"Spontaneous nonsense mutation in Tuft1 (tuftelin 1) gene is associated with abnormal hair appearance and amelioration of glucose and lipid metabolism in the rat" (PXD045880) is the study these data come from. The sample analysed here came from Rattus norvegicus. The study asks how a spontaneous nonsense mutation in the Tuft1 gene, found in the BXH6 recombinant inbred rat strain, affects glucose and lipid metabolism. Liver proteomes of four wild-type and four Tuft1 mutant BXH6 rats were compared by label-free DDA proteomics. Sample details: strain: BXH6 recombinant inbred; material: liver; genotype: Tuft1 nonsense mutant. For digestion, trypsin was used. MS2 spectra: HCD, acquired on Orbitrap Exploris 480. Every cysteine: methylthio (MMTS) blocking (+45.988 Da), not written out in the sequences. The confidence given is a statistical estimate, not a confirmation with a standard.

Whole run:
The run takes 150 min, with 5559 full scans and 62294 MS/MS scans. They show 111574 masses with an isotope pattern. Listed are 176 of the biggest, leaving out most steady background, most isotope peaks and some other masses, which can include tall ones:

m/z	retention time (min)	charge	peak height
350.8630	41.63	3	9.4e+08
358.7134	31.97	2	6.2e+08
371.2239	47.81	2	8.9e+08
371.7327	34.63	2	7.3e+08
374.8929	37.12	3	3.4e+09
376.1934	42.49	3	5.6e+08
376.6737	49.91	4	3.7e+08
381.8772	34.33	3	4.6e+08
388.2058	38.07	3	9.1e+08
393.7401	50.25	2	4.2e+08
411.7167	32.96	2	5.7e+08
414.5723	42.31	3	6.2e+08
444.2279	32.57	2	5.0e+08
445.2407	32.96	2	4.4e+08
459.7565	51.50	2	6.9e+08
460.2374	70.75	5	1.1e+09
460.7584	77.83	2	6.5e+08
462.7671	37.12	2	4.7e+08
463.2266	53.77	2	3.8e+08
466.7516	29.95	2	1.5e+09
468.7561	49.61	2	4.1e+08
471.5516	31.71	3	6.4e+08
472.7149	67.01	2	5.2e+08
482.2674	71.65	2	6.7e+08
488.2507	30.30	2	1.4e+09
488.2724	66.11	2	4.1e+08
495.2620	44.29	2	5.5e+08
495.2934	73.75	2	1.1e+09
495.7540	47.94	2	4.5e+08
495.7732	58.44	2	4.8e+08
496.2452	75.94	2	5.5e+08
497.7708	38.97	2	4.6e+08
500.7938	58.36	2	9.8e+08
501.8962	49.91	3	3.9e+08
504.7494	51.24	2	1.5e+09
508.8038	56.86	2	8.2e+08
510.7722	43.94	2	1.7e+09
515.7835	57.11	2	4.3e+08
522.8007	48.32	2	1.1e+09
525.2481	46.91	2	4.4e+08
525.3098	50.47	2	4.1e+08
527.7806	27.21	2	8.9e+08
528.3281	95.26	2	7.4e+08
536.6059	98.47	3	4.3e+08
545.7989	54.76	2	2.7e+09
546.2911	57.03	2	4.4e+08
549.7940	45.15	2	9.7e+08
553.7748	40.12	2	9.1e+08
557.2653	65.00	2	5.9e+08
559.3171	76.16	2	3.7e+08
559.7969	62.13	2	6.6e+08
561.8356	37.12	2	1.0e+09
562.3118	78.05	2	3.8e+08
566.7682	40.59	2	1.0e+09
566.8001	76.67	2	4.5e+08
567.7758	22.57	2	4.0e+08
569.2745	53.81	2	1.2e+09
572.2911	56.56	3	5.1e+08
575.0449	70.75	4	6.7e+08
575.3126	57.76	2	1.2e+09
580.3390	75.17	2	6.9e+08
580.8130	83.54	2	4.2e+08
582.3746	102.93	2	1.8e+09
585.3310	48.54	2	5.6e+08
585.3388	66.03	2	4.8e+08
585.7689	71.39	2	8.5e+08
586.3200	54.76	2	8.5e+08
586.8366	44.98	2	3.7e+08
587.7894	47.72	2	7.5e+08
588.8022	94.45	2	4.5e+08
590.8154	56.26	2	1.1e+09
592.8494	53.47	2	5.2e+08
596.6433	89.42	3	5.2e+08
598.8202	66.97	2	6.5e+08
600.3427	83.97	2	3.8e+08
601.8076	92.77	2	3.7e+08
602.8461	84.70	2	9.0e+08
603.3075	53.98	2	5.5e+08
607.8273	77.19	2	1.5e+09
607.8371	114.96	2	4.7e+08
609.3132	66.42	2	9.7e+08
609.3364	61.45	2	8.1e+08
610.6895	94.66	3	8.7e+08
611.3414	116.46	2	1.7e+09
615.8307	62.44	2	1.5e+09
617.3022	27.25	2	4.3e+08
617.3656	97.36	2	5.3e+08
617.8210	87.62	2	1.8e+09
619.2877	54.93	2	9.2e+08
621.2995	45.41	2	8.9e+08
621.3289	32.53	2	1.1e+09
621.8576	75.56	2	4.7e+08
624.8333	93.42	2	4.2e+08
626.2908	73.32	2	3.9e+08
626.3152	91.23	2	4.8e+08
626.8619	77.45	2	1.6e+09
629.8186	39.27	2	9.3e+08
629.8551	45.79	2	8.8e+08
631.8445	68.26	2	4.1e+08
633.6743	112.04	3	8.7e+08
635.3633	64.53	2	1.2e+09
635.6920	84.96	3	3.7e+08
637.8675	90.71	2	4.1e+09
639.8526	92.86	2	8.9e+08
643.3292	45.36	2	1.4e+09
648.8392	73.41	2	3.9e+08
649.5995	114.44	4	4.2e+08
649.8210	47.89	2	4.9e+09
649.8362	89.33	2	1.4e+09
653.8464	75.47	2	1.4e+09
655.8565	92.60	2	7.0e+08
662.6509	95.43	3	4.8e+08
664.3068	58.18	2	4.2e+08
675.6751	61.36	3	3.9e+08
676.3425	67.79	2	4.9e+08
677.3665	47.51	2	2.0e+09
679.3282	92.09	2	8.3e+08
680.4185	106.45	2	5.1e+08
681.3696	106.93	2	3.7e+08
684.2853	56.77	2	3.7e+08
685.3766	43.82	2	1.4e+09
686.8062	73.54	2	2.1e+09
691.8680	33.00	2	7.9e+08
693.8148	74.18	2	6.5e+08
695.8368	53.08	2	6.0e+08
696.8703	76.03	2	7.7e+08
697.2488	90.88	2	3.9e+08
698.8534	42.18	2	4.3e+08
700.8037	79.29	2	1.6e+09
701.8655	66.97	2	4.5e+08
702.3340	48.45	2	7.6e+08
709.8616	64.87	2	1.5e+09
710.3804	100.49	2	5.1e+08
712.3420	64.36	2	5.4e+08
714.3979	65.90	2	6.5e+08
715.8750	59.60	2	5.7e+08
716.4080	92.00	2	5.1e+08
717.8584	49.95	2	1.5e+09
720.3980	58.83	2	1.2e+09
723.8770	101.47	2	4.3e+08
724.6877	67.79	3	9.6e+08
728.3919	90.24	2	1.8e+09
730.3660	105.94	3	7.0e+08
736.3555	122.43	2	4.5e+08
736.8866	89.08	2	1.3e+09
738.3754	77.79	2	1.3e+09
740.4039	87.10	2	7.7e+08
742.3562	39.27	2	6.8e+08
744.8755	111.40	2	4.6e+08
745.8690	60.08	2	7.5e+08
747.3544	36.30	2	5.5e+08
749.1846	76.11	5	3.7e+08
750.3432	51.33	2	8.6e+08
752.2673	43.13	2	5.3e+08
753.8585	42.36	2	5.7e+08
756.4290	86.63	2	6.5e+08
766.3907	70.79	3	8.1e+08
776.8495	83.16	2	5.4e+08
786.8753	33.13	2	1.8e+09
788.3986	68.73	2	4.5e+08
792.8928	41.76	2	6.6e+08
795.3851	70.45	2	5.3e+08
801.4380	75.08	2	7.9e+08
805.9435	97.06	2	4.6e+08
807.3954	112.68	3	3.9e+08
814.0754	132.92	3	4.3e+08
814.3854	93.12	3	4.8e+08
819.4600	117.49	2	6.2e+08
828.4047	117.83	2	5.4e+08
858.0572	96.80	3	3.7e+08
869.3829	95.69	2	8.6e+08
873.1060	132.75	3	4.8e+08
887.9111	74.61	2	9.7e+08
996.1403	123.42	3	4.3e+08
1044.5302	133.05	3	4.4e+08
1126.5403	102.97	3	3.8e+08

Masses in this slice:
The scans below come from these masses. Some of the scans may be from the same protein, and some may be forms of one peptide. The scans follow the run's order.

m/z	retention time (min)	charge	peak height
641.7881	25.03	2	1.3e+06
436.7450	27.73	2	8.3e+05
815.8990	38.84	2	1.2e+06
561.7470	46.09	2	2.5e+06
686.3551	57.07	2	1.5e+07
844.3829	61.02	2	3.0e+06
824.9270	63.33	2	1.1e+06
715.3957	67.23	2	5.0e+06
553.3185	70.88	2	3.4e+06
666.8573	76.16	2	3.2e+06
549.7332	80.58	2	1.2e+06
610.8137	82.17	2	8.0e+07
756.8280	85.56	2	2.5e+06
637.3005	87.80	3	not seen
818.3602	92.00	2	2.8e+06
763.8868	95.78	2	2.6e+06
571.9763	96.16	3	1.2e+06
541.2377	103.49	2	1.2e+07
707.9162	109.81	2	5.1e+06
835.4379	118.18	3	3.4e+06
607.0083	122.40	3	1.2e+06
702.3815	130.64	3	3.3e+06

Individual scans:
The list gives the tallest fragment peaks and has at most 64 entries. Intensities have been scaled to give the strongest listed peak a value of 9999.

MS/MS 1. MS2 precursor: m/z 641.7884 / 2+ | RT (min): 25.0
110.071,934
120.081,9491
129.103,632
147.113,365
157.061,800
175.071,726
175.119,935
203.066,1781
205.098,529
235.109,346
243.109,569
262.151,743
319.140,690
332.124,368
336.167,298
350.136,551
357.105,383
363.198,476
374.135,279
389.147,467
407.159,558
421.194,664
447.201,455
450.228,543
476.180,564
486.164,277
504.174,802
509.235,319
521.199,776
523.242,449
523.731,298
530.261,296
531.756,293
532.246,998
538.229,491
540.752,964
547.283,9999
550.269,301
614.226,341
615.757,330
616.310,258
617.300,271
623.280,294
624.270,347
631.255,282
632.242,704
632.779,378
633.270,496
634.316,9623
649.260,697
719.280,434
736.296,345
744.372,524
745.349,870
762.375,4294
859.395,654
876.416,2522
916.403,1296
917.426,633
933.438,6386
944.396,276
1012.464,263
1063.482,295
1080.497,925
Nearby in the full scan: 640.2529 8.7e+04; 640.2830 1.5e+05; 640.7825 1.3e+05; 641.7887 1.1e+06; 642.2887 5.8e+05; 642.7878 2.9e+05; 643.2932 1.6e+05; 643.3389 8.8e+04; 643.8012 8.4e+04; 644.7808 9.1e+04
Matched peaks:
  175.12 y1 +R
  262.15 y2 +S
  363.20 y3 +T
  450.23 y4 +S
  547.28 y5 +P
  634.32 y6 +S
  762.38 y7 +Q
  876.42 y8 +N
  933.44 y9 +G
  1080.50 y10 +F
  540.75 y10^2
  203.07 b2 +SD
  350.14 b3 +F
  407.16 b4 +G
  521.20 b5 +N
  649.26 b6 +Q
  736.30 b7 +S
  530.26 y5-NH3
  616.31 y6-H2O
  744.37 y7-H2O
  745.35 y7-NH3
  859.40 y8-NH3
  916.40 y9-NH3
  1063.48 y10-NH3
  531.76 y10-H2O^2
  532.25 y10-NH3^2
  332.12 b3-H2O
  389.15 b4-H2O
  504.17 b5-NH3
  631.26 b6-H2O
  175.07 a2
  632.78 p-H2O^2
  633.27 p-NH3^2
  205.10 int(FG)
  243.11 int(NQ)
  319.14 int(FGN)
  447.20 int(FGNQ)
  120.08 imm(F)
Putative peptide: SDFGNQSPSTSR
ID confidence: 99%
Protein: Torsin-1A-interacting protein 1 (Tor1aip1, Q5PQX1)

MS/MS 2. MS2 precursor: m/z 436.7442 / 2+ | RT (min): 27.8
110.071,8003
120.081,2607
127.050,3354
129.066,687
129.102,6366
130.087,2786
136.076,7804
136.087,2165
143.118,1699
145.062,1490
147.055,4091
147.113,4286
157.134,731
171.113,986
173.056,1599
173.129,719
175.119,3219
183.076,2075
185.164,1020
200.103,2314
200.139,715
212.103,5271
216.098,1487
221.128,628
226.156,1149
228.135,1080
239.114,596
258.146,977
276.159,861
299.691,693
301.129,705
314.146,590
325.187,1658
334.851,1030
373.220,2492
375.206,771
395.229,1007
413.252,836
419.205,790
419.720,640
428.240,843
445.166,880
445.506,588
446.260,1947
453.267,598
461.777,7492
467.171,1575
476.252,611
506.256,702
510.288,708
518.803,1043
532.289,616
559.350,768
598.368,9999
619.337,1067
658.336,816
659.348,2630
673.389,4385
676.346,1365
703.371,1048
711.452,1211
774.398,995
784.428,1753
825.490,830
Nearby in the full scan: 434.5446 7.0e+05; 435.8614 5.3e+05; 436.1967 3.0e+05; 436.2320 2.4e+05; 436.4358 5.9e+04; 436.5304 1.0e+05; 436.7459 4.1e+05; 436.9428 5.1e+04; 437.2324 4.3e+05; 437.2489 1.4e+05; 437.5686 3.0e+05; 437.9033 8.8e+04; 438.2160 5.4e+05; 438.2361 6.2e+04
Matched peaks:
  147.11 y1 +K
  276.16 y2 +E
  446.26 y4 +GL
  559.35 y5 +I
  673.39 y6 +N
  200.10 b2 +AQ
  314.15 b3 +N
  129.10 y1-H2O
  130.09 y1-NH3
  258.15 y2-H2O
  784.43 y7-NH3
  183.08 b2-NH3
Putative peptide: AQNIGLEK
ID confidence: 98%
Protein: Epiplakin 1 (Eppk1, A0A8I6AHY5)

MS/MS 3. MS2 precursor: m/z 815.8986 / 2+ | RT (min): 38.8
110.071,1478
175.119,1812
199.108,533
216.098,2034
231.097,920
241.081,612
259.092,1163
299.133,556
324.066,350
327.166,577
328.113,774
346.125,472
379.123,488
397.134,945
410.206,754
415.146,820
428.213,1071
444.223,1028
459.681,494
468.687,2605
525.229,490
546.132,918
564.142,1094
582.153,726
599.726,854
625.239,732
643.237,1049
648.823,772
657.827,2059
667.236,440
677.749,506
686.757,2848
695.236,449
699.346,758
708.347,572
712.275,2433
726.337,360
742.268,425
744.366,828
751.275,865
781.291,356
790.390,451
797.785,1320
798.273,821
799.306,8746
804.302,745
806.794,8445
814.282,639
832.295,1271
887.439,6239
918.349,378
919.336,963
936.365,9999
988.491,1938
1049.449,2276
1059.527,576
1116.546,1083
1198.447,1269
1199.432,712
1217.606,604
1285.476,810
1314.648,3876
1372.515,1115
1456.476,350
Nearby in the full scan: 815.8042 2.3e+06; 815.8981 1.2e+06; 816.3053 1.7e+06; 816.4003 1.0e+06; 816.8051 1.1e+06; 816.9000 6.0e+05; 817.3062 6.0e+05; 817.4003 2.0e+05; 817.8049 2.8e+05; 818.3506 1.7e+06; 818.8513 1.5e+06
Matched peaks:
  175.12 y1 +R
  790.39 y8
  887.44 y9 +P
  444.22 y9^2
  988.49 y10 +T
  1059.53 y11 +A
  1116.55 y12 +G
  1314.65 y14 +PT
  657.83 y14^2
  708.35 y15^2 +T
  216.10 b2 +NT
  648.82 y14-H2O^2
  699.35 y15-H2O^2
  299.13 b3-H2O
  726.34 b8-H2O
  327.17 int(PTGA)
  428.21 int(PTGAT)
Putative peptide: NTTPTGATPPAGMASTR
ID confidence: 99%
Protein: Microtubule-associated protein (Map4, A0A8I6ART8)
Further peaks fit a co-eluting peptide: EESSCIHSSCTAER, 2+, precursor 815.80. Ions: b2 259.09, b3 346.13, b5 582.15, y5 625.24, b6 695.24, y6 712.28, y7 799.31, b7 832.30, y8 936.37, y9 1049.45, y10 1198.45, y11 1285.48, y12 1372.52, b13 1456.48

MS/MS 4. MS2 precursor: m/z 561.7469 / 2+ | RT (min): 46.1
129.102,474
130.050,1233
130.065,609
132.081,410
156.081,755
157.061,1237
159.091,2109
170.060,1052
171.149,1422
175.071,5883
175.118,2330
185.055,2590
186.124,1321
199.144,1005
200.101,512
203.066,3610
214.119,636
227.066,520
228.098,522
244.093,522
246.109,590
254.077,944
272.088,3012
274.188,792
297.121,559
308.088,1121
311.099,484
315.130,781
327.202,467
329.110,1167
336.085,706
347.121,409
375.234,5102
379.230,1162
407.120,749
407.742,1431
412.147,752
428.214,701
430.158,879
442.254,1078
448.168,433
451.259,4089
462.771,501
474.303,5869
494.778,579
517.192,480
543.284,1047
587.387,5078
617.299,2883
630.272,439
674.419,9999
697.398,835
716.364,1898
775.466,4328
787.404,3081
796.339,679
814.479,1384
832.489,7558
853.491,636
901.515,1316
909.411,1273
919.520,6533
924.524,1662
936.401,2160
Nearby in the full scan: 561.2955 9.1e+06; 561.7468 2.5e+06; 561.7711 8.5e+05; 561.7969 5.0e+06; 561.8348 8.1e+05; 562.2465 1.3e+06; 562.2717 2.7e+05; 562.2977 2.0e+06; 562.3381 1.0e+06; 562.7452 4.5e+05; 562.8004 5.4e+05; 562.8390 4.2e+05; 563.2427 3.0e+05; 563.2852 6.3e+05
Matched peaks:
  175.12 y1 +R
  617.30 y5
  716.36 y6 +V
  787.40 y7 +A
  936.40 y8 +C
  336.09 b2 +WC
  407.12 b3 +A
  308.09 a2
  159.09 imm(W)
Putative peptide: WCAVGQQER
ID confidence: 90%
Protein: Inhibitor of carbonic anhydrase (Inhca, A0ABK0LXQ3)
Further peaks fit a co-eluting peptide: VVAGVASALAHK, 2+, precursor 561.84. Ions: b2 199.14, b4 327.20, y7 697.40, y9 853.49, y10 924.52

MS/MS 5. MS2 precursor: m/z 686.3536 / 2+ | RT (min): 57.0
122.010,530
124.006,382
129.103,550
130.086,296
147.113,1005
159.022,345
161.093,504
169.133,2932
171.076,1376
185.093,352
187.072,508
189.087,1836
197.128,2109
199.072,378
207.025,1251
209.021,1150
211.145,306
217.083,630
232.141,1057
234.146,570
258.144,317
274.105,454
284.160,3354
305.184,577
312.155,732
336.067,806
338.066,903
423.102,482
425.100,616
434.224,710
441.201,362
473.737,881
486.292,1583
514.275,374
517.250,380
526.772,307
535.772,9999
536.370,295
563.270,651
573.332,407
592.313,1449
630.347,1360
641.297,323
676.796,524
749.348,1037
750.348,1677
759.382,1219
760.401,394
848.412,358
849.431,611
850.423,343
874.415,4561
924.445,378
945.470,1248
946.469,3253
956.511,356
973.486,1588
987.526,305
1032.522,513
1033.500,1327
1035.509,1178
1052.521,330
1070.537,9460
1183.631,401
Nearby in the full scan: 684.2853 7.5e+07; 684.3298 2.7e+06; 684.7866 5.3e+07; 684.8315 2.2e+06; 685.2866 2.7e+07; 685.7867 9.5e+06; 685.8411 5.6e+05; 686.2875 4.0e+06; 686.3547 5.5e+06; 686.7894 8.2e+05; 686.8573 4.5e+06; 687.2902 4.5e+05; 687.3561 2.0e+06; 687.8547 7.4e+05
Matched peaks:
  147.11 y1 +K
  486.29 y4 +PLE
  630.35 y6 +GS
  759.38 y7 +E
  874.42 y8 +D
  973.49 y9 +V
  1070.54 y10 +P
  535.77 y10^2
  1183.63 y11 +L
  592.31 y11^2
  189.09 b2 +ST
  129.10 y1-H2O
  130.09 y1-NH3
  258.14 y2-H2O
  1052.52 y10-H2O
  526.77 y10-H2O^2
  171.08 b2-H2O
  284.16 b3-H2O
  161.09 a2
  169.13 int(PV-CO)
  185.09 int(SP)
  187.07 int(EG)
  197.13 int(PV)
  211.15 int(LP)
  274.11 int(EGS)
  312.16 int(PVD)
  441.20 int(PVDE)
Putative peptide: STLPVDEGSPLEK
ID confidence: 99%
Protein: Microtubule-associated protein (Map4, A0A8I6ART8)

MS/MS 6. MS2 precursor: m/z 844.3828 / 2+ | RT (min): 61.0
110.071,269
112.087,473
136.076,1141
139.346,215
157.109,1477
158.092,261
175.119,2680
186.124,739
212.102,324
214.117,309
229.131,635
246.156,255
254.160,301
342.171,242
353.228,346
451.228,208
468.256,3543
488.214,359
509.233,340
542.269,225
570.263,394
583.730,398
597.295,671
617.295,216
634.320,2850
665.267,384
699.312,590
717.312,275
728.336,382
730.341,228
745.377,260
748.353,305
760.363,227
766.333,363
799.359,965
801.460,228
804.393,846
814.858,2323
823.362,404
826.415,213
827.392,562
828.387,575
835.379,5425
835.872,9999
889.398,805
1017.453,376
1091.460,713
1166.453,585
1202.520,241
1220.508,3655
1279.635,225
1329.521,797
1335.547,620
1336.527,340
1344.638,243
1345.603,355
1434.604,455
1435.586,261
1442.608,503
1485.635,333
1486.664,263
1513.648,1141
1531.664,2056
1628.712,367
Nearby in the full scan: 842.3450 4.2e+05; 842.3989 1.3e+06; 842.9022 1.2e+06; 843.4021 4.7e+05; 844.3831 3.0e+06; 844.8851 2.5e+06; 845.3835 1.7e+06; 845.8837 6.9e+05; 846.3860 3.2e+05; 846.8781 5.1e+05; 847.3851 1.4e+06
Matched peaks:
  175.12 y1 +R
  246.16 y2 +A
  799.36 y6
  1091.46 y8 +YE
  1220.51 y9 +E
  1335.55 y10 +D
  1434.60 y11 +V
  1531.66 y12 +P
  766.33 y12^2
  254.16 b2 +RP
  353.23 b3 +V
  468.26 b4 +D
  597.30 b5 +E
  760.36 b6 +Y
  889.40 b7 +E
  1017.45 b8 +Q
  509.23 b8^2
  1166.45 b9 +C
  583.73 b9^2
  1329.52 b10 +Y
  665.27 b10^2
  1442.61 b11 +L
  1513.65 b12 +A
  157.11 y1-H2O
  158.09 y1-NH3
  229.13 y2-NH3
  451.23 b4-NH3
  835.38 p-H2O^2
  835.87 p-NH3^2
  112.09 imm(R-NH3)
  136.08 imm(Y)
Putative peptide: RPVDEYEQCYLAR
ID confidence: 99%
Protein: Inhibitor of carbonic anhydrase (Inhca, A0ABK0LXQ3)

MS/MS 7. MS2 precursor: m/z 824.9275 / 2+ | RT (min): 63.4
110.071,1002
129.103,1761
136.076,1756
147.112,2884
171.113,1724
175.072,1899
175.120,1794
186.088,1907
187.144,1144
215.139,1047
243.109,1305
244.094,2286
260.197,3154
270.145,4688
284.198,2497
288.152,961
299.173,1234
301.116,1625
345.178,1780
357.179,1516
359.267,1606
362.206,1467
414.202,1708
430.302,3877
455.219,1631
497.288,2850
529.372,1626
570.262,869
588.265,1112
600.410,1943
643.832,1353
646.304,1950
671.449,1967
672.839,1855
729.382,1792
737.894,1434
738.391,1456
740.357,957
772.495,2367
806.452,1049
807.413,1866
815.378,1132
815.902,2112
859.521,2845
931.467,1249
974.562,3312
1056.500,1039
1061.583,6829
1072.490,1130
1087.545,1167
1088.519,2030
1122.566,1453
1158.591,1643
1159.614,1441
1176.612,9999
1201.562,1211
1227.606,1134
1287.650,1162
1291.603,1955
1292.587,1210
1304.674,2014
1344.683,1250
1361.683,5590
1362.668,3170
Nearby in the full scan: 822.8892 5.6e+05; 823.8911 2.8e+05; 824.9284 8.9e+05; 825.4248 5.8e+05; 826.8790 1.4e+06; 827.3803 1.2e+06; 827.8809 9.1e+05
Matched peaks:
  147.11 y1 +K
  260.20 y2 +L
  359.27 y3 +V
  430.30 y4 +A
  529.37 y5 +V
  600.41 y6 +A
  671.45 y7 +A
  772.50 y8 +T
  859.52 y9 +S
  974.56 y10 +D
  1061.58 y11 +S
  1176.61 y12 +D
  1304.67 y13 +Q
  1361.68 y14 +G
  737.89 y15^2 +L
  175.07 b2 +SS
  288.15 b3 +L
  345.18 b4 +G
  588.27 b6 +QD
  129.10 y1-H2O
  1158.59 y12-H2O
  1287.65 y13-NH3
  643.83 y13-H2O^2
  1344.68 y14-NH3
  672.84 y14-NH3^2
  729.38 y15-NH3^2
  270.15 b3-H2O
  171.11 int(LG)
  186.09 int(GQ)
  244.09 int(QD)
  284.20 int(AVL)
  299.17 int(LGQ)
  301.12 int(GQD)
  414.20 int(LGQD)
  738.39 y15^2 iso1
Putative peptide: SSLGQDSDSTAAVAVLK
ID confidence: 99%
Protein: MIT domain-containing protein 1 (Mitd1, Q5I0J5)

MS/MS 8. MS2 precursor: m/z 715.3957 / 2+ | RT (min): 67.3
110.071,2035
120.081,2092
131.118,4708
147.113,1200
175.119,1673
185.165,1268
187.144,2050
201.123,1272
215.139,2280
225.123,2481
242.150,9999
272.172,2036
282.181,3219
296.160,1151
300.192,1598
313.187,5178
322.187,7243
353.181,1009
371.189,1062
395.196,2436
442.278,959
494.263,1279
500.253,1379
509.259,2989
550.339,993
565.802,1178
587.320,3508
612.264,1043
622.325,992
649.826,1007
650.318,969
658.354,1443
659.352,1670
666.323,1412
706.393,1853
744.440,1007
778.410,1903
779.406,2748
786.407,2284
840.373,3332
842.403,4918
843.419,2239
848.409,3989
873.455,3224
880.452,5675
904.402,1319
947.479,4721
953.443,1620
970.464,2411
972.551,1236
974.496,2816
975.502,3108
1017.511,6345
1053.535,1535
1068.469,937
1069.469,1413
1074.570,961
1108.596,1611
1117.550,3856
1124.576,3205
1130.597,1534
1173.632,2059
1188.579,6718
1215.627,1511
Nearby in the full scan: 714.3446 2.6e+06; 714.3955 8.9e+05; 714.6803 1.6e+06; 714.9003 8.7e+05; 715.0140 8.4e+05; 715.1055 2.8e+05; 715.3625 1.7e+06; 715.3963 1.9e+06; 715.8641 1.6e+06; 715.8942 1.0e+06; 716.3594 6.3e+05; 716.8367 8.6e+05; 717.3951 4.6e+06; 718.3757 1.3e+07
Matched peaks:
  175.12 y1 +R
  322.19 y2 +F
  666.32 y5 +QTD
  779.41 y6 +L
  880.45 y7 +T
  1017.51 y8 +H
  509.26 y8^2
  1130.60 y9 +I
  565.80 y9^2
  201.12 b2 +IS
  300.19 b3 +V
  550.34 b5 +IH
  1108.60 b10
  500.25 y8-H2O^2
  282.18 b3-H2O
  706.39 p-H2O^2
  110.07 imm(H)
  120.08 imm(F)
Putative peptide: ISVIHTLQTDFR
ID confidence: 99%
Protein: SPRY domain-containing protein 4 (Spryd4, Q4FZT8)
Further peaks fit a co-eluting peptide: LQAFQGYQVTM(ox)K, 2+, precursor 715.36. Ions: y1 147.11, b2 242.15, b3 313.19, y3 395.20, y4 494.26, y5 622.33, y7 842.40, y8 970.46, y10 1188.58

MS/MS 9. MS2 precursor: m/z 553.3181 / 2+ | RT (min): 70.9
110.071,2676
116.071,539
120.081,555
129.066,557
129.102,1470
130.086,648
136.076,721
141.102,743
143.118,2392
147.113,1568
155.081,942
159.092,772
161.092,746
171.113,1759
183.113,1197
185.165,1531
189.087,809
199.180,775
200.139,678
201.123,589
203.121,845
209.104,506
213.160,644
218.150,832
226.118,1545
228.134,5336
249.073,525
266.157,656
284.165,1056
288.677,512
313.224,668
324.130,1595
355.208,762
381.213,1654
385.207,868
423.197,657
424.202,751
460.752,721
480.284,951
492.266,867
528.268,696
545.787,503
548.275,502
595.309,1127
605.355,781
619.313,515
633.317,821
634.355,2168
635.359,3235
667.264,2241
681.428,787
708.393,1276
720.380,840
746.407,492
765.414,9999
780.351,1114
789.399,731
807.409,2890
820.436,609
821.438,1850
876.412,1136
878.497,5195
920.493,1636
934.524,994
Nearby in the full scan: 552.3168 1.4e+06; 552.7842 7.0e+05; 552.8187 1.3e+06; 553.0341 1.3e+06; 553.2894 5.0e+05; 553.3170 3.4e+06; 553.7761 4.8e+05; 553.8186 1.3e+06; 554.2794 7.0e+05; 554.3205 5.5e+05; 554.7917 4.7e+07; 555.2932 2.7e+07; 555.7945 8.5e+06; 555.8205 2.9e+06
Matched peaks:
  147.11 y1 +K
  218.15 y2 +A
  381.21 y3 +Y
  480.28 y4 +V
  595.31 y5 +D
  708.39 y6 +L
  765.41 y7 +G
  878.50 y8 +I
  129.07 b2 +AG
  228.13 b3 +V
  129.10 y1-H2O
  130.09 y1-NH3
  201.12 y2-NH3
  200.14 a3
  385.21 int(GLDV)
  136.08 imm(Y)
Putative peptide: AGVIGLDVYAK
ID confidence: 99%
Protein: Epiplakin 1 (Eppk1, A0A8I6AHY5)

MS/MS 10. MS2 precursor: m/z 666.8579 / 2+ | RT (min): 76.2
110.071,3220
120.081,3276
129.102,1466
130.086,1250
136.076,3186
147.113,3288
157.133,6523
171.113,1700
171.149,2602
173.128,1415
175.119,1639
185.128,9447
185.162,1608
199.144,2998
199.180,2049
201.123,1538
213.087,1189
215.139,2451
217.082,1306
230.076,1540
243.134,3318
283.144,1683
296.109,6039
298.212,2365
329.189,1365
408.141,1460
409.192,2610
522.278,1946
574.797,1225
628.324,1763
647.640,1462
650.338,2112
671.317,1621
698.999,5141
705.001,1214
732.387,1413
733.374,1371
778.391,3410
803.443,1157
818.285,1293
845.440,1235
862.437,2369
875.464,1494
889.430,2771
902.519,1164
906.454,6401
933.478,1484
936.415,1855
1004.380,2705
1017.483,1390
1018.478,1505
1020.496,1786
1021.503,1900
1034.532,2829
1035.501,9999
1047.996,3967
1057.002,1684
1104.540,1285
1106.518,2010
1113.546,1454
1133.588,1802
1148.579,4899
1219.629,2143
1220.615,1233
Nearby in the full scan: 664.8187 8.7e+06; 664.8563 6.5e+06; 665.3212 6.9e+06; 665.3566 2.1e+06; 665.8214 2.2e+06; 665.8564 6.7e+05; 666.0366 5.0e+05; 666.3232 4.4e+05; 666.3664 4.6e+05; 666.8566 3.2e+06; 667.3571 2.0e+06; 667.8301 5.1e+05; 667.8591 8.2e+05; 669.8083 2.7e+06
Matched peaks:
  147.11 y1 +K
  296.11 y2 +C
  409.19 y3 +I
  522.28 y4 +L
  650.34 y5 +Q
  778.39 y6 +Q
  906.45 y7 +Q
  1035.50 y8 +E
  1148.58 y9 +L
  574.80 y9^2
  1219.63 y10 +A
  185.13 b2 +LA
  298.21 b3 +L
  129.10 y1-H2O
  130.09 y1-NH3
  889.43 y7-NH3
  1017.48 y8-H2O
  1018.48 y8-NH3
  157.13 a2
  215.14 int(LE-CO)
  243.13 int(LE)
Putative peptide: LALEQQQLICK
ID confidence: 99%
Protein: Calcium homeostasis endoplasmic reticulum protein (Cherp, D3ZAX5)

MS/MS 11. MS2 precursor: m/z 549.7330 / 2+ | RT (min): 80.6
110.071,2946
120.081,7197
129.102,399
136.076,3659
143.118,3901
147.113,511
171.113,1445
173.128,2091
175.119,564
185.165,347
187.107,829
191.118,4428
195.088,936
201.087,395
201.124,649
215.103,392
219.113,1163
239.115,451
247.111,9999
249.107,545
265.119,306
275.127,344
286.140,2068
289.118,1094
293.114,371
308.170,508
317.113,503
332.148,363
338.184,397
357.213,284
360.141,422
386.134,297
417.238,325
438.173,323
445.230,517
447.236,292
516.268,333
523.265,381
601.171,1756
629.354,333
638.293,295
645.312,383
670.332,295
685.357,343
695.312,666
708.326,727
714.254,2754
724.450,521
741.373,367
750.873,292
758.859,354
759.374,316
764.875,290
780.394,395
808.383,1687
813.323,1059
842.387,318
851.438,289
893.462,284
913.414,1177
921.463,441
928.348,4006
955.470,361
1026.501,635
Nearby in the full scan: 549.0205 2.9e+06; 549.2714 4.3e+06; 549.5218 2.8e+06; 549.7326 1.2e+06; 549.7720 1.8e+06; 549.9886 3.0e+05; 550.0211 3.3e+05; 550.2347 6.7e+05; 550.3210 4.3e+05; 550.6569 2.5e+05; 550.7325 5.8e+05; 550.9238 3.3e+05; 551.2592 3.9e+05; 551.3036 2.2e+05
Matched peaks:
  175.12 y1 +R
  601.17 y4 +CQC
  714.25 y5 +L
  813.32 y6 +V
  928.35 y7 +D
  171.11 b2 +AV
  286.14 b3 +D
  143.12 a2
Putative peptide: AVDVLCQCR
ID confidence: 99%
Protein: RBR-type E3 ubiquitin transferase (Arih1, A0A8I5ZSJ6)

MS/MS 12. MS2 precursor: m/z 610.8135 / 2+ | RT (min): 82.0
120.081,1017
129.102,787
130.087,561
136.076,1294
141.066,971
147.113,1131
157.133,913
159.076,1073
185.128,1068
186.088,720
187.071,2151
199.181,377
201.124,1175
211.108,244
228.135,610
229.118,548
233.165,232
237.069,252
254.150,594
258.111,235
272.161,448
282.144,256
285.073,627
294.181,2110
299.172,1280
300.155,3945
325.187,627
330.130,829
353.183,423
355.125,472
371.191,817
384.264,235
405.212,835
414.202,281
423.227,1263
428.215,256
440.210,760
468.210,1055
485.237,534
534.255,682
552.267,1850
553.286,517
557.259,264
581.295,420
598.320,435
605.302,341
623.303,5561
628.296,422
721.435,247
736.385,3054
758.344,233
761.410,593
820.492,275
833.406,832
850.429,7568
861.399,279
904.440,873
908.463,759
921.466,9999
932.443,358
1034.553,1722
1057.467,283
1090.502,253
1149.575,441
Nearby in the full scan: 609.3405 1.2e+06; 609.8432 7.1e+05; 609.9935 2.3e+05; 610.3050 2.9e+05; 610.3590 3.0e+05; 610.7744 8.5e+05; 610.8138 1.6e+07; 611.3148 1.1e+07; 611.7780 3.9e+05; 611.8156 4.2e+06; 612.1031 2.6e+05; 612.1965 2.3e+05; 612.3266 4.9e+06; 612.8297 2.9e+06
Matched peaks:
  147.11 y1 +K
  294.18 y2 +F
  423.23 y3 +E
  552.27 y4 +E
  623.30 y5 +A
  736.39 y6 +L
  850.43 y7 +N
  921.47 y8 +A
  1034.55 y9 +I
  1149.58 y10 +D
  187.07 b2 +AD
  300.16 b3 +I
  371.19 b4 +A
  485.24 b5 +N
  598.32 b6 +L
  129.10 y1-H2O
  130.09 y1-NH3
  405.21 y3-H2O
  534.26 y4-H2O
  833.41 y7-NH3
  904.44 y8-NH3
  282.14 b3-H2O
  353.18 b4-H2O
  468.21 b5-NH3
  581.30 b6-NH3
  159.08 a2
  272.16 a3
  157.13 int(IA-CO)
  185.13 int(IA)
  186.09 int(AN)
  201.12 int(DI-CO)
  228.14 int(NL)
  229.12 int(DI)
  299.17 int(IAN)
  330.13 int(AEE)
  428.22 int(NLAE)
  120.08 imm(F)
Putative peptide: ADIANLAEEFK
ID confidence: 99%
Protein: Aconitate hydratase, mitochondrial (Aco2, Q9ER34)

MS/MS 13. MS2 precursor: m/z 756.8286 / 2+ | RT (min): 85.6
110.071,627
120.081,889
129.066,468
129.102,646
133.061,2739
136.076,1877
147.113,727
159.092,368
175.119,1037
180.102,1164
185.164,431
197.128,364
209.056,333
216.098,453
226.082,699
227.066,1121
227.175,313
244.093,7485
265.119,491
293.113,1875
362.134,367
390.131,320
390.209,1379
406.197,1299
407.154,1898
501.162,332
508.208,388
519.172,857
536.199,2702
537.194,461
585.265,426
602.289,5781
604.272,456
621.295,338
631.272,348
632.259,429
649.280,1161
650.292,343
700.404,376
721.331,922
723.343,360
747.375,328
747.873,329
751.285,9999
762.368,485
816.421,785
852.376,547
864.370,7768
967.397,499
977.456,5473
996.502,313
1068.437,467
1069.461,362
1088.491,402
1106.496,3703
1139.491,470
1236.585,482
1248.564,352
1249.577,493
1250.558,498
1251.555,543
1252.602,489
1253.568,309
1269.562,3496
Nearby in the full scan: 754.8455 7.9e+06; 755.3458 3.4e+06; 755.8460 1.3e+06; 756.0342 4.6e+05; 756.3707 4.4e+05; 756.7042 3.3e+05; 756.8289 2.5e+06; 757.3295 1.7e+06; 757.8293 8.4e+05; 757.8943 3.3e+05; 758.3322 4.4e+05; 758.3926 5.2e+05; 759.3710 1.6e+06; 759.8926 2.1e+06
Matched peaks:
  175.12 y1 +R
  390.21 y3 +NT
  602.29 y5 +PD
  751.29 y6 +C
  864.37 y7 +L
  977.46 y8 +L
  1106.50 y9 +E
  1269.56 y10 +Y
  244.09 b2 +DQ
  407.15 b3 +Y
  536.20 b4 +E
  649.28 b5 +L
  762.37 b6 +L
  585.27 y5-NH3
  1088.49 y9-H2O
  1251.56 y10-H2O
  226.08 b2-H2O
  227.07 b2-NH3
  390.13 b3-NH3
  519.17 b4-NH3
  631.27 b5-H2O
  632.26 b5-NH3
  216.10 a2
  227.18 int(LL)
  265.12 int(YE-CO)
  293.11 int(YE)
  406.20 int(YEL)
  136.08 imm(Y)
Putative peptide: DQYELLCPDNTR
ID confidence: 99%
Protein: Inhibitor of carbonic anhydrase (Inhca, A0ABK0LXQ3)

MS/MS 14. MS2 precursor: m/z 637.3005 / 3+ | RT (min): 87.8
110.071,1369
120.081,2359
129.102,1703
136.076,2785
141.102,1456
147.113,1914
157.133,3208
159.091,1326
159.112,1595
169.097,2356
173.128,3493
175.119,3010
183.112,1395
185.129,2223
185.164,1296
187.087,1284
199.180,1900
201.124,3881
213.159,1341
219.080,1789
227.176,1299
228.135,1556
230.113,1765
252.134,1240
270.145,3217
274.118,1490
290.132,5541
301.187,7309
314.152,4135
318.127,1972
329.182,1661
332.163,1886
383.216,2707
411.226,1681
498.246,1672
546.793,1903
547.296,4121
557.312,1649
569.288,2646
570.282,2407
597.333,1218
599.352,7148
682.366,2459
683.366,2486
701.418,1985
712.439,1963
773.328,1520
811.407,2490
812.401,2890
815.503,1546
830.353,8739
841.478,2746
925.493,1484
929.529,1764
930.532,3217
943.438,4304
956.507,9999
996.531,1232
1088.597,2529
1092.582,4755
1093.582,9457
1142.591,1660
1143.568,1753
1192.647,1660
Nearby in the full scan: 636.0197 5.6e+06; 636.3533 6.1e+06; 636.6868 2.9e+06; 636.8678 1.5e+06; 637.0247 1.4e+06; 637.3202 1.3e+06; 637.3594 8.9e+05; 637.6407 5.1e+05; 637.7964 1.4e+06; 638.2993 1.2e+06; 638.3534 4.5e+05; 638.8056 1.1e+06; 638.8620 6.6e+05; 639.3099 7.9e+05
Matched peaks:
  147.11 y1 +K
  228.14 b2 +QV
  557.31 b5 +MVV
  129.10 y1-H2O
  329.18 y3-NH3
  136.08 imm(Y)
Putative peptide: QVMVVPVGPTCDEYAQK
ID confidence: 60%
Protein: Threonine--tRNA ligase 1, cytoplasmic (Tars1, Q5XHY5), if the peptide is right
Further peaks fit a co-eluting peptide: MSLLGGGYCISK, 2+, precursor 637.80. Ions: b2 219.08, b3 332.16, y7 773.33, y8 830.35, y9 943.44

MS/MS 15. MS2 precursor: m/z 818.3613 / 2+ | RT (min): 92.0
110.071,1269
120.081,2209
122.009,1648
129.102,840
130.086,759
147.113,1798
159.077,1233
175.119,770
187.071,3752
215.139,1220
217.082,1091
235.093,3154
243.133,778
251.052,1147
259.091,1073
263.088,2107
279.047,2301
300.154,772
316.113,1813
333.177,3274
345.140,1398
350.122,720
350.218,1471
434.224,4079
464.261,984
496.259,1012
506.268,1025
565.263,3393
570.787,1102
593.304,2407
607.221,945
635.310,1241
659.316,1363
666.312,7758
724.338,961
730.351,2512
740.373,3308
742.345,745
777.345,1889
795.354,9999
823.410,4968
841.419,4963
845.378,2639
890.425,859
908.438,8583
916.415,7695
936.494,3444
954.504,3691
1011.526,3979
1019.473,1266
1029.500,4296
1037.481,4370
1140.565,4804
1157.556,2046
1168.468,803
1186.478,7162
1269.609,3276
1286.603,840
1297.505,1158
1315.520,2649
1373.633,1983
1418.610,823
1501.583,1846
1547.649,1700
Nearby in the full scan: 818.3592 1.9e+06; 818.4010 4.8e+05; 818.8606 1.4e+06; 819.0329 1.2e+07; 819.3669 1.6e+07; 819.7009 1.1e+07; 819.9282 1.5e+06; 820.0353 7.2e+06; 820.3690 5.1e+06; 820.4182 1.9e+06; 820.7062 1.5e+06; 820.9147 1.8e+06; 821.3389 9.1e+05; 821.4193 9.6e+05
Matched peaks:
  175.12 y1 +R
  659.32 y5
  730.35 y6 +A
  845.38 y7 +D
  916.42 y8 +A
  1029.50 y9 +I
  1157.56 y10 +Q
  1286.60 y11 +E
  1373.63 y12 +S
  263.09 b2 +CL
  350.12 b3 +S
  607.22 b5 +EQ
  1297.51 b12-NH3
  122.01 a1
  235.09 a2
  300.15 int(IAD)
  345.14 int(SEQ)
  120.08 imm(F)
Putative peptide: CLSEQIADAYSSFR
ID confidence: 99%
Protein: Torsin-1A-interacting protein 1 (Tor1aip1, Q5PQX1)

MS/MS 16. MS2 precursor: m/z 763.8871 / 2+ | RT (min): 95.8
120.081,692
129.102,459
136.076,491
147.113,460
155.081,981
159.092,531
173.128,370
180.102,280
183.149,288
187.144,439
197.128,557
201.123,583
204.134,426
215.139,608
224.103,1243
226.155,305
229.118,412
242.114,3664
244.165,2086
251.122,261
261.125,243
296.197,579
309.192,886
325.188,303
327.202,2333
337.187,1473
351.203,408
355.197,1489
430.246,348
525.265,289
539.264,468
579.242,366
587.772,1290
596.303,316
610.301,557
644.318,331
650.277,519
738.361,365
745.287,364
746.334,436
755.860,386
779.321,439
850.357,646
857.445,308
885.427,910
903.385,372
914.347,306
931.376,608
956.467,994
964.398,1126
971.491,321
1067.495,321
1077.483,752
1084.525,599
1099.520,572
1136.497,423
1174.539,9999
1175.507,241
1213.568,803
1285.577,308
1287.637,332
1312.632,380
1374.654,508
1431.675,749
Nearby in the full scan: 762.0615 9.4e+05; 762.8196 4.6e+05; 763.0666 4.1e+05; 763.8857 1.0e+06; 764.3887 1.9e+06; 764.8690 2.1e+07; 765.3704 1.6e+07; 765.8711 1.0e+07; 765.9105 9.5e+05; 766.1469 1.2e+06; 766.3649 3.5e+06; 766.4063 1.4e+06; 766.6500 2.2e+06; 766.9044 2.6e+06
Matched peaks:
  147.11 y1 +K
  204.13 y2 +G
  351.20 y3 +F
  539.26 y5 +GM
  610.30 y6 +A
  738.36 y7 +Q
  885.43 y8 +F
  956.47 y9 +A
  1084.53 y10 +Q
  1213.57 y11 +E
  1312.63 y12 +V
  215.14 b2 +LT
  129.10 y1-H2O
  1067.50 y10-NH3
  197.13 b2-H2O
  296.20 b3-H2O
  971.49 b9-NH3
  187.14 a2
  120.08 imm(F)
Putative peptide: LTVEQAFQAGMFGK
ID confidence: 99%
Protein: Epiplakin 1 (Eppk1, A0A8I6AHY5)
Further peaks fit a co-eluting peptide: PGSLPLNAEACWPK, 2+, precursor 764.87. Ions: b2 155.08, b3 242.11, y2 244.17, b4 355.20, y3 430.25, y4 579.24, y5 650.28, y6 779.32, y7 850.36, y8 964.40, y9 1077.48, y10 1174.54, b12 1285.58, y12 1374.65, y13 1431.68

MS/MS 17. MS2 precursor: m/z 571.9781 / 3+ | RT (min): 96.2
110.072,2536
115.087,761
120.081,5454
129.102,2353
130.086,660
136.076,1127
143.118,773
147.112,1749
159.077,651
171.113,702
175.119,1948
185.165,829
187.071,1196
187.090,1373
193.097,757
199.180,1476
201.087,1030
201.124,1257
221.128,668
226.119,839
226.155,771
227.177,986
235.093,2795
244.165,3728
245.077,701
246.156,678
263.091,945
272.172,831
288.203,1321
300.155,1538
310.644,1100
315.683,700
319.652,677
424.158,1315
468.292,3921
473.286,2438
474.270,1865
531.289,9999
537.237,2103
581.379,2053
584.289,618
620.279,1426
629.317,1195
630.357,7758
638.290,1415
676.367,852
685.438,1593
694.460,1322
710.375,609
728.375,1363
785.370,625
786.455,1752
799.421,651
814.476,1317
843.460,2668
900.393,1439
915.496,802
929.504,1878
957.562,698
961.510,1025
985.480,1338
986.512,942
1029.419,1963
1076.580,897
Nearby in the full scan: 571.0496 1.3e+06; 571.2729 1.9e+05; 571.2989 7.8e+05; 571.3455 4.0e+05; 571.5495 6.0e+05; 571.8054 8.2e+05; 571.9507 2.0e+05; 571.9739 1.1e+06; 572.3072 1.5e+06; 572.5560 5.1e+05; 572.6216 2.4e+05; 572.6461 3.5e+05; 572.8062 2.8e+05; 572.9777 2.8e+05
Matched peaks:
  175.12 y1 +R
  288.20 y2 +I
  474.27 y4 +GE
  531.29 y5 +G
  630.36 y6 +V
  315.68 y6^2
  786.46 y8 +GV
  915.50 y9 +E
  986.51 y10 +A
  201.12 b2 +LS
  629.32 b6
  728.38 b7 +V
  799.42 b8 +A
  985.48 b10 +EG
  710.38 b7-H2O
  300.16 int(EAV)
Putative peptide: LSVEEAVAEGVVGGEIR
ID confidence: 90%
Protein: Epiplakin 1 (Eppk1, A0A8I6AHY5)

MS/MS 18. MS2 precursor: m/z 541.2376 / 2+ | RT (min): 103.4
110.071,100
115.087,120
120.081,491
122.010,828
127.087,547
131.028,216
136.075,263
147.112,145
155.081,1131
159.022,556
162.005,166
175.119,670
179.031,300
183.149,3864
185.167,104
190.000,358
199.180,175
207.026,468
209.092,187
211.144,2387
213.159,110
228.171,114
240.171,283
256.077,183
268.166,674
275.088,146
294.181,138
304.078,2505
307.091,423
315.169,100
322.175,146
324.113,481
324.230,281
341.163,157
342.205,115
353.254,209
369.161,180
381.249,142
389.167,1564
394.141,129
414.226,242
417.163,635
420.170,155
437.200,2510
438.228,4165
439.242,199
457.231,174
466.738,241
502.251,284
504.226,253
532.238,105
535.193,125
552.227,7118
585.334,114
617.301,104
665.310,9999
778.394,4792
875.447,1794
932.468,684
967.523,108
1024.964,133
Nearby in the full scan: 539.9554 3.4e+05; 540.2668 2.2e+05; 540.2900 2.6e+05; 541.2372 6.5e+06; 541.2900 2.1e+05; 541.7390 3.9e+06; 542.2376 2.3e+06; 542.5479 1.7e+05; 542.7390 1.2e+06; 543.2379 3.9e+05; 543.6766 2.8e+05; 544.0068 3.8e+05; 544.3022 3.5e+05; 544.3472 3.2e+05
Matched peaks:
  175.12 y1 +R
  324.11 y2 +C
  437.20 y3 +L
  552.23 y4 +D
  665.31 y5 +I
  778.39 y6 +L
  875.45 y7 +P
  438.23 y7^2
  932.47 y8 +G
  466.74 y8^2
  207.03 b2 +CG
  304.08 b3 +P
  417.16 b4 +L
  307.09 y2-NH3
  420.17 y3-NH3
  122.01 a1
  179.03 a2
  389.17 a4
  127.09 int(GP-CO)
  155.08 int(GP)
  183.15 int(PL-CO)
  211.14 int(PL)
  268.17 int(GPL)
  324.23 int(PLI)
  381.25 int(GPLI)
Putative peptide: CGPLIDLCR
ID confidence: 99%
Protein: Threonine--tRNA ligase 1, cytoplasmic (Tars1, Q5XHY5)

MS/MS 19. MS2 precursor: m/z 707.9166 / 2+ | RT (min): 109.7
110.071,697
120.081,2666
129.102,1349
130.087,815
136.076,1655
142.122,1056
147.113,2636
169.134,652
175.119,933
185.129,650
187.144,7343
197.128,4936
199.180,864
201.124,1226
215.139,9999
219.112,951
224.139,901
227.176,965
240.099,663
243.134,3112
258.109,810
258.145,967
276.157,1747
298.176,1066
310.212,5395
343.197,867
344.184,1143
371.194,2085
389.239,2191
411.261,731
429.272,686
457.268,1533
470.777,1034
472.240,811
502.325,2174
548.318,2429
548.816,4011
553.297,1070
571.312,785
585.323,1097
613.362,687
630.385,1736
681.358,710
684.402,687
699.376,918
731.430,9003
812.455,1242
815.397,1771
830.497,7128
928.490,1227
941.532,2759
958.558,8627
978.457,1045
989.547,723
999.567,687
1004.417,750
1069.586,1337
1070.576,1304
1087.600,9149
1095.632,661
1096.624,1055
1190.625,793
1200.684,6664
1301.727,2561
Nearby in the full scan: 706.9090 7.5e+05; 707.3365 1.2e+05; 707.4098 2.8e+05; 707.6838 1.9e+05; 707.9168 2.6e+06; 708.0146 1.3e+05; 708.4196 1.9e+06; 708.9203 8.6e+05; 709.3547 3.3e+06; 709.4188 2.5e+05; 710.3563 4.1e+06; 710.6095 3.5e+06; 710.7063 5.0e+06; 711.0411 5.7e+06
Matched peaks:
  147.11 y1 +K
  276.16 y2 +E
  389.24 y3 +L
  502.33 y4 +L
  630.39 y5 +Q
  731.43 y6 +T
  830.50 y7 +V
  958.56 y8 +Q
  1087.60 y9 +E
  1200.68 y10 +L
  1301.73 y11 +T
  215.14 b2 +IT
  457.27 b4 +LE
  585.32 b5 +Q
  129.10 y1-H2O
  130.09 y1-NH3
  258.15 y2-H2O
  613.36 y5-NH3
  941.53 y8-NH3
  470.78 y8-H2O^2
  1069.59 y9-H2O
  1070.58 y9-NH3
  197.13 b2-H2O
  310.21 b3-H2O
  187.14 a2
  429.27 a4
  199.18 int(LL-CO)
  201.12 int(VT)
  227.18 int(LL)
  240.10 int(EQ-H2O)
  243.13 int(LE)
  258.11 int(EQ)
  343.20 int(TQL)
  344.18 int(TLE)
  371.19 int(LEQ)
  472.24 int(TLEQ)
Putative peptide: ITLEQVTQLLEK
ID confidence: 99%
Protein: Epiplakin 1 (Eppk1, A0A8I6AHY5)

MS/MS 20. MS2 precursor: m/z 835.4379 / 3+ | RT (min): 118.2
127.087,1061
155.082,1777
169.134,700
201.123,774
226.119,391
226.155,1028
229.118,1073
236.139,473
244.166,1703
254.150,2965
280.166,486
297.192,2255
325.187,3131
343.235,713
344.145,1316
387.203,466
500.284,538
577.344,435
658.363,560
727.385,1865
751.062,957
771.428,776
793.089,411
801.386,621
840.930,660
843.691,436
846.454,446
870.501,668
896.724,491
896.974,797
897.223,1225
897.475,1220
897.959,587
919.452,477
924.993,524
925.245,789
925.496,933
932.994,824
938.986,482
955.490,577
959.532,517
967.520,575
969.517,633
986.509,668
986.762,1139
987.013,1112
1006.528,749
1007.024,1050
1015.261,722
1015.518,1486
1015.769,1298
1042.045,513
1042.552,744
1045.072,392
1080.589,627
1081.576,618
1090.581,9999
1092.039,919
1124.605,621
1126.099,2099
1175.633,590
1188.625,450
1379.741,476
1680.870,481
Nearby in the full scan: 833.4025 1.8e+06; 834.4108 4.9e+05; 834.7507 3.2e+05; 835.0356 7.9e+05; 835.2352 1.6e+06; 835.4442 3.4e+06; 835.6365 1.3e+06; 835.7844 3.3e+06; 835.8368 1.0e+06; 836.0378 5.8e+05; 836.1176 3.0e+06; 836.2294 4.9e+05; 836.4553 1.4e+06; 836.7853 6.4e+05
Matched peaks:
  244.17 y2 +PK
  343.24 y3 +V
  967.52 y9
  1379.74 y13
  1680.87 y15 +WD
  840.93 y15^2
  897.48 y16^2 +L
  932.99 y17^2 +A
  1006.53 y18^2 +F
  1042.05 y19^2 +A
  1090.58 y20^2 +P
  1126.10 y21^2 +A
  751.06 y21^3
  1175.63 y22^2 +V
  155.08 b2 +GP
  254.15 b3 +V
  325.19 b4 +A
  1081.58 y20-H2O^2
  236.14 b3-H2O
  127.09 a2
  226.16 a3
  297.19 a4
  201.12 int(EV-CO)
  229.12 int(EV)
  387.20 int(APAF)
  500.28 int(PAFAL)
  1007.02 y18^2 iso1
  1042.55 y19^2 iso1
Putative peptide: GPVAPAFALWDGELLTHSGLEVPK
ID confidence: 90%
Protein: SPRY domain-containing protein 4 (Spryd4, Q4FZT8)

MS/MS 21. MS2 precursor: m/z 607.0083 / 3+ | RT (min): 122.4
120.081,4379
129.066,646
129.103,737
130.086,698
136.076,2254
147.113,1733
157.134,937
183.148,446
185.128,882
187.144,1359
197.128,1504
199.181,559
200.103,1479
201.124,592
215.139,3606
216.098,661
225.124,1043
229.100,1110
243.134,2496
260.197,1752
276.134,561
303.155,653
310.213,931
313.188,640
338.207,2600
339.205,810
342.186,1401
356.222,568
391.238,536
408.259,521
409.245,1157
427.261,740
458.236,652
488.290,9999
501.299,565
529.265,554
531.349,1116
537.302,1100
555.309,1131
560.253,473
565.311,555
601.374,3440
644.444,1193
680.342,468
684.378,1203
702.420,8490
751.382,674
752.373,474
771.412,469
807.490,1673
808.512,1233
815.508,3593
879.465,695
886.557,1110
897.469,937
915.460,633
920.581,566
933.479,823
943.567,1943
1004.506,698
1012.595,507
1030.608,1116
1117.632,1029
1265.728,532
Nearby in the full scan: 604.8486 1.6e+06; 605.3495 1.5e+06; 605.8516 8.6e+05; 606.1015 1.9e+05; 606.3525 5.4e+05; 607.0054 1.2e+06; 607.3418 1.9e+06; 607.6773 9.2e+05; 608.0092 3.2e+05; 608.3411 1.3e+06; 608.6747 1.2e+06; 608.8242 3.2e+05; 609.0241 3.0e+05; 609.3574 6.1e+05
Matched peaks:
  147.11 y1 +K
  260.20 y2 +L
  391.24 y3 +M
  488.29 y4 +P
  601.37 y5 +L
  702.42 y6 +T
  815.51 y7 +L
  408.26 y7^2
  886.56 y8 +A
  943.57 y9 +G
  1030.61 y10 +S
  1117.63 y11 +S
  243.13 b2 +EL
  356.22 b3 +L
  427.26 b4 +A
  555.31 b5 +Q
  933.48 b9
  1004.51 b10 +A
  129.10 y1-H2O
  130.09 y1-NH3
  1012.60 y10-H2O
  225.12 b2-H2O
  338.21 b3-H2O
  409.25 b4-H2O
  537.30 b5-H2O
  684.38 b6-H2O
  771.41 b7-H2O
  915.46 b9-H2O
  215.14 a2
  129.07 int(GA)
  157.13 int(LA-CO)
  185.13 int(LA)
  200.10 int(AQ)
  216.10 int(SGA)
  229.10 int(PM)
  276.13 int(QF)
  313.19 int(LAQ)
  342.19 int(LPM)
  120.08 imm(F)
Putative peptide: ELLAQFSSGALTLPMLK
ID confidence: 99%
Protein: Epiplakin 1 (Eppk1, A0A8I6AHY5)
Further peaks fit a co-eluting peptide: VAEQTPLSALYLASLIK, 3+, precursor 606.35. Ions: b5 529.27, y5 531.35, b9 897.47, y8 920.58

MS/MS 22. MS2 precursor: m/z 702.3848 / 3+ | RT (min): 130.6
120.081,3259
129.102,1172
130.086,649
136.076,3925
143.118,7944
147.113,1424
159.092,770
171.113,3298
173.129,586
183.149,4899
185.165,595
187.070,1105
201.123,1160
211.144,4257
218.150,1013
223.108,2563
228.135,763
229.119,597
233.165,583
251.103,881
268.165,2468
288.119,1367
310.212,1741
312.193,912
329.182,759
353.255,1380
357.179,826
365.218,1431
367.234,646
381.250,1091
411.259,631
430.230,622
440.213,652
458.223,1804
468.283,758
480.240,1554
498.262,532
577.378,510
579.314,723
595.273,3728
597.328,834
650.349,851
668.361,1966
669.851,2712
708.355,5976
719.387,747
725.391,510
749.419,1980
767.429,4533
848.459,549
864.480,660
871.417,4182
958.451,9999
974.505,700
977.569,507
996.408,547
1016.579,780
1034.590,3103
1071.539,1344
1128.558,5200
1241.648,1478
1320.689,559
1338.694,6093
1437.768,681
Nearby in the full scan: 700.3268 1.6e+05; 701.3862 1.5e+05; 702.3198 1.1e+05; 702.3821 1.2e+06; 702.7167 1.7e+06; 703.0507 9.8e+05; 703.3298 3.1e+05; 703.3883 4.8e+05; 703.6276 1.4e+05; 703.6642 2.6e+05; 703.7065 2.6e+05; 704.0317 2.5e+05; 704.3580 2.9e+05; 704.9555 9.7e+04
Matched peaks:
  147.11 y1 +K
  218.15 y2 +A
  365.22 y3 +F
  480.24 y4 +D
  595.27 y5 +D
  708.36 y6 +L
  871.42 y7 +Y
  958.45 y8 +S
  1071.54 y9 +I
  1128.56 y10 +G
  1241.65 y11 +L
  1338.69 y12 +P
  669.85 y12^2
  1437.77 y13 +V
  719.39 y13^2
  171.11 b2 +GI
  228.14 b3 +G
  357.18 b4 +E
  458.22 b5 +T
  668.36 b7 +PI
  767.43 b8 +V
  864.48 b9 +P
  977.57 b10 +L
  1034.59 b11 +G
  129.10 y1-H2O
  130.09 y1-NH3
  201.12 y2-NH3
  1320.69 y12-H2O
  440.21 b5-H2O
  650.35 b7-H2O
  749.42 b8-H2O
  1016.58 b11-H2O
  143.12 a2
  329.18 a4
  430.23 a5
  183.15 int(PI-CO)
  187.07 int(GE)
  211.14 int(PI)
  223.11 int(SY-CO)
  229.12 int(LD)
  251.10 int(SY)
  268.17 int(PLG)
  288.12 int(GET)
  310.21 int(PIV)
  312.19 int(TPI)
  367.23 int(VPLG)
  381.25 int(PLGI)
  411.26 int(TPIV)
  468.28 int(PLGIS)
  120.08 imm(F)
  136.08 imm(Y)
Putative peptide: GIGETPIVPLGISYLDDFAK
ID confidence: 90%
Protein: Solute carrier organic anion transporter family member 1B2 (Slco1b2, Q9QZX8)

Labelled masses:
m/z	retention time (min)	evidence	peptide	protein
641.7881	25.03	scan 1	SDFGNQSPSTSR	Tor1aip1
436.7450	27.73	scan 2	AQNIGLEK	Eppk1
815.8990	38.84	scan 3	NTTPTGATPPAGMASTR	Map4
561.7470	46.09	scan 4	WCAVGQQER	Inhca
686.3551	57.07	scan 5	STLPVDEGSPLEK	Map4
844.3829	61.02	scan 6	RPVDEYEQCYLAR	Inhca
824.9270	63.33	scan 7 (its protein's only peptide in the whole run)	SSLGQDSDSTAAVAVLK	Mitd1 (rests on one peptide)
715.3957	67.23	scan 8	ISVIHTLQTDFR	Spryd4
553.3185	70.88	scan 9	AGVIGLDVYAK	Eppk1
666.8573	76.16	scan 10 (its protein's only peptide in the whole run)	LALEQQQLICK	Cherp (rests on one peptide)
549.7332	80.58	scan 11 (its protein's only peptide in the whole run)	AVDVLCQCR	Arih1 (rests on one peptide)
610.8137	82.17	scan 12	ADIANLAEEFK	Aco2
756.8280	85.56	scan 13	DQYELLCPDNTR	Inhca
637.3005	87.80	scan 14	QVMVVPVGPTCDEYAQK (uncertain)	Tars1, if the peptide is right
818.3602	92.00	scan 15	CLSEQIADAYSSFR	Tor1aip1
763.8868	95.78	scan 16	LTVEQAFQAGMFGK	Eppk1
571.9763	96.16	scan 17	LSVEEAVAEGVVGGEIR	Eppk1
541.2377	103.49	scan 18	CGPLIDLCR	Tars1
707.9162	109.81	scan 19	ITLEQVTQLLEK	Eppk1
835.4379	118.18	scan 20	GPVAPAFALWDGELLTHSGLEVPK	Spryd4
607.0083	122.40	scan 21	ELLAQFSSGALTLPMLK	Eppk1
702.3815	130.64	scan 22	GIGETPIVPLGISYLDDFAK	Slco1b2

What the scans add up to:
- Scans 1 and 15: 2 peptides of Torsin-1A-interacting protein 1 (Tor1aip1, Q5PQX1). These scans cover residues 310-321 and 424-437 of its 583 residues.
- Scans 2, 9, 16, 17, 19 and 21: 6 peptides of Epiplakin 1 (Eppk1, A0A8I6AHY5). These scans cover residues 678-688, 867-878, 1631-1644, 1827-1834, 2552-2568 and 4349-4365 of its 4488 residues.
- Scans 3 and 5: 2 peptides of Microtubule-associated protein (Map4, A0A8I6ART8). These scans cover residues 610-622 and 1922-1938 of its 2207 residues.
- Scans 4, 6 and 13: 3 peptides of Inhibitor of carbonic anhydrase (Inhca, A0ABK0LXQ3). These scans cover residues 348-372 and 465-473 of its 808 residues.
- Scans 8 and 20: 2 peptides of SPRY domain-containing protein 4 (Spryd4, Q4FZT8). These scans cover residues 170-205 of its 207 residues.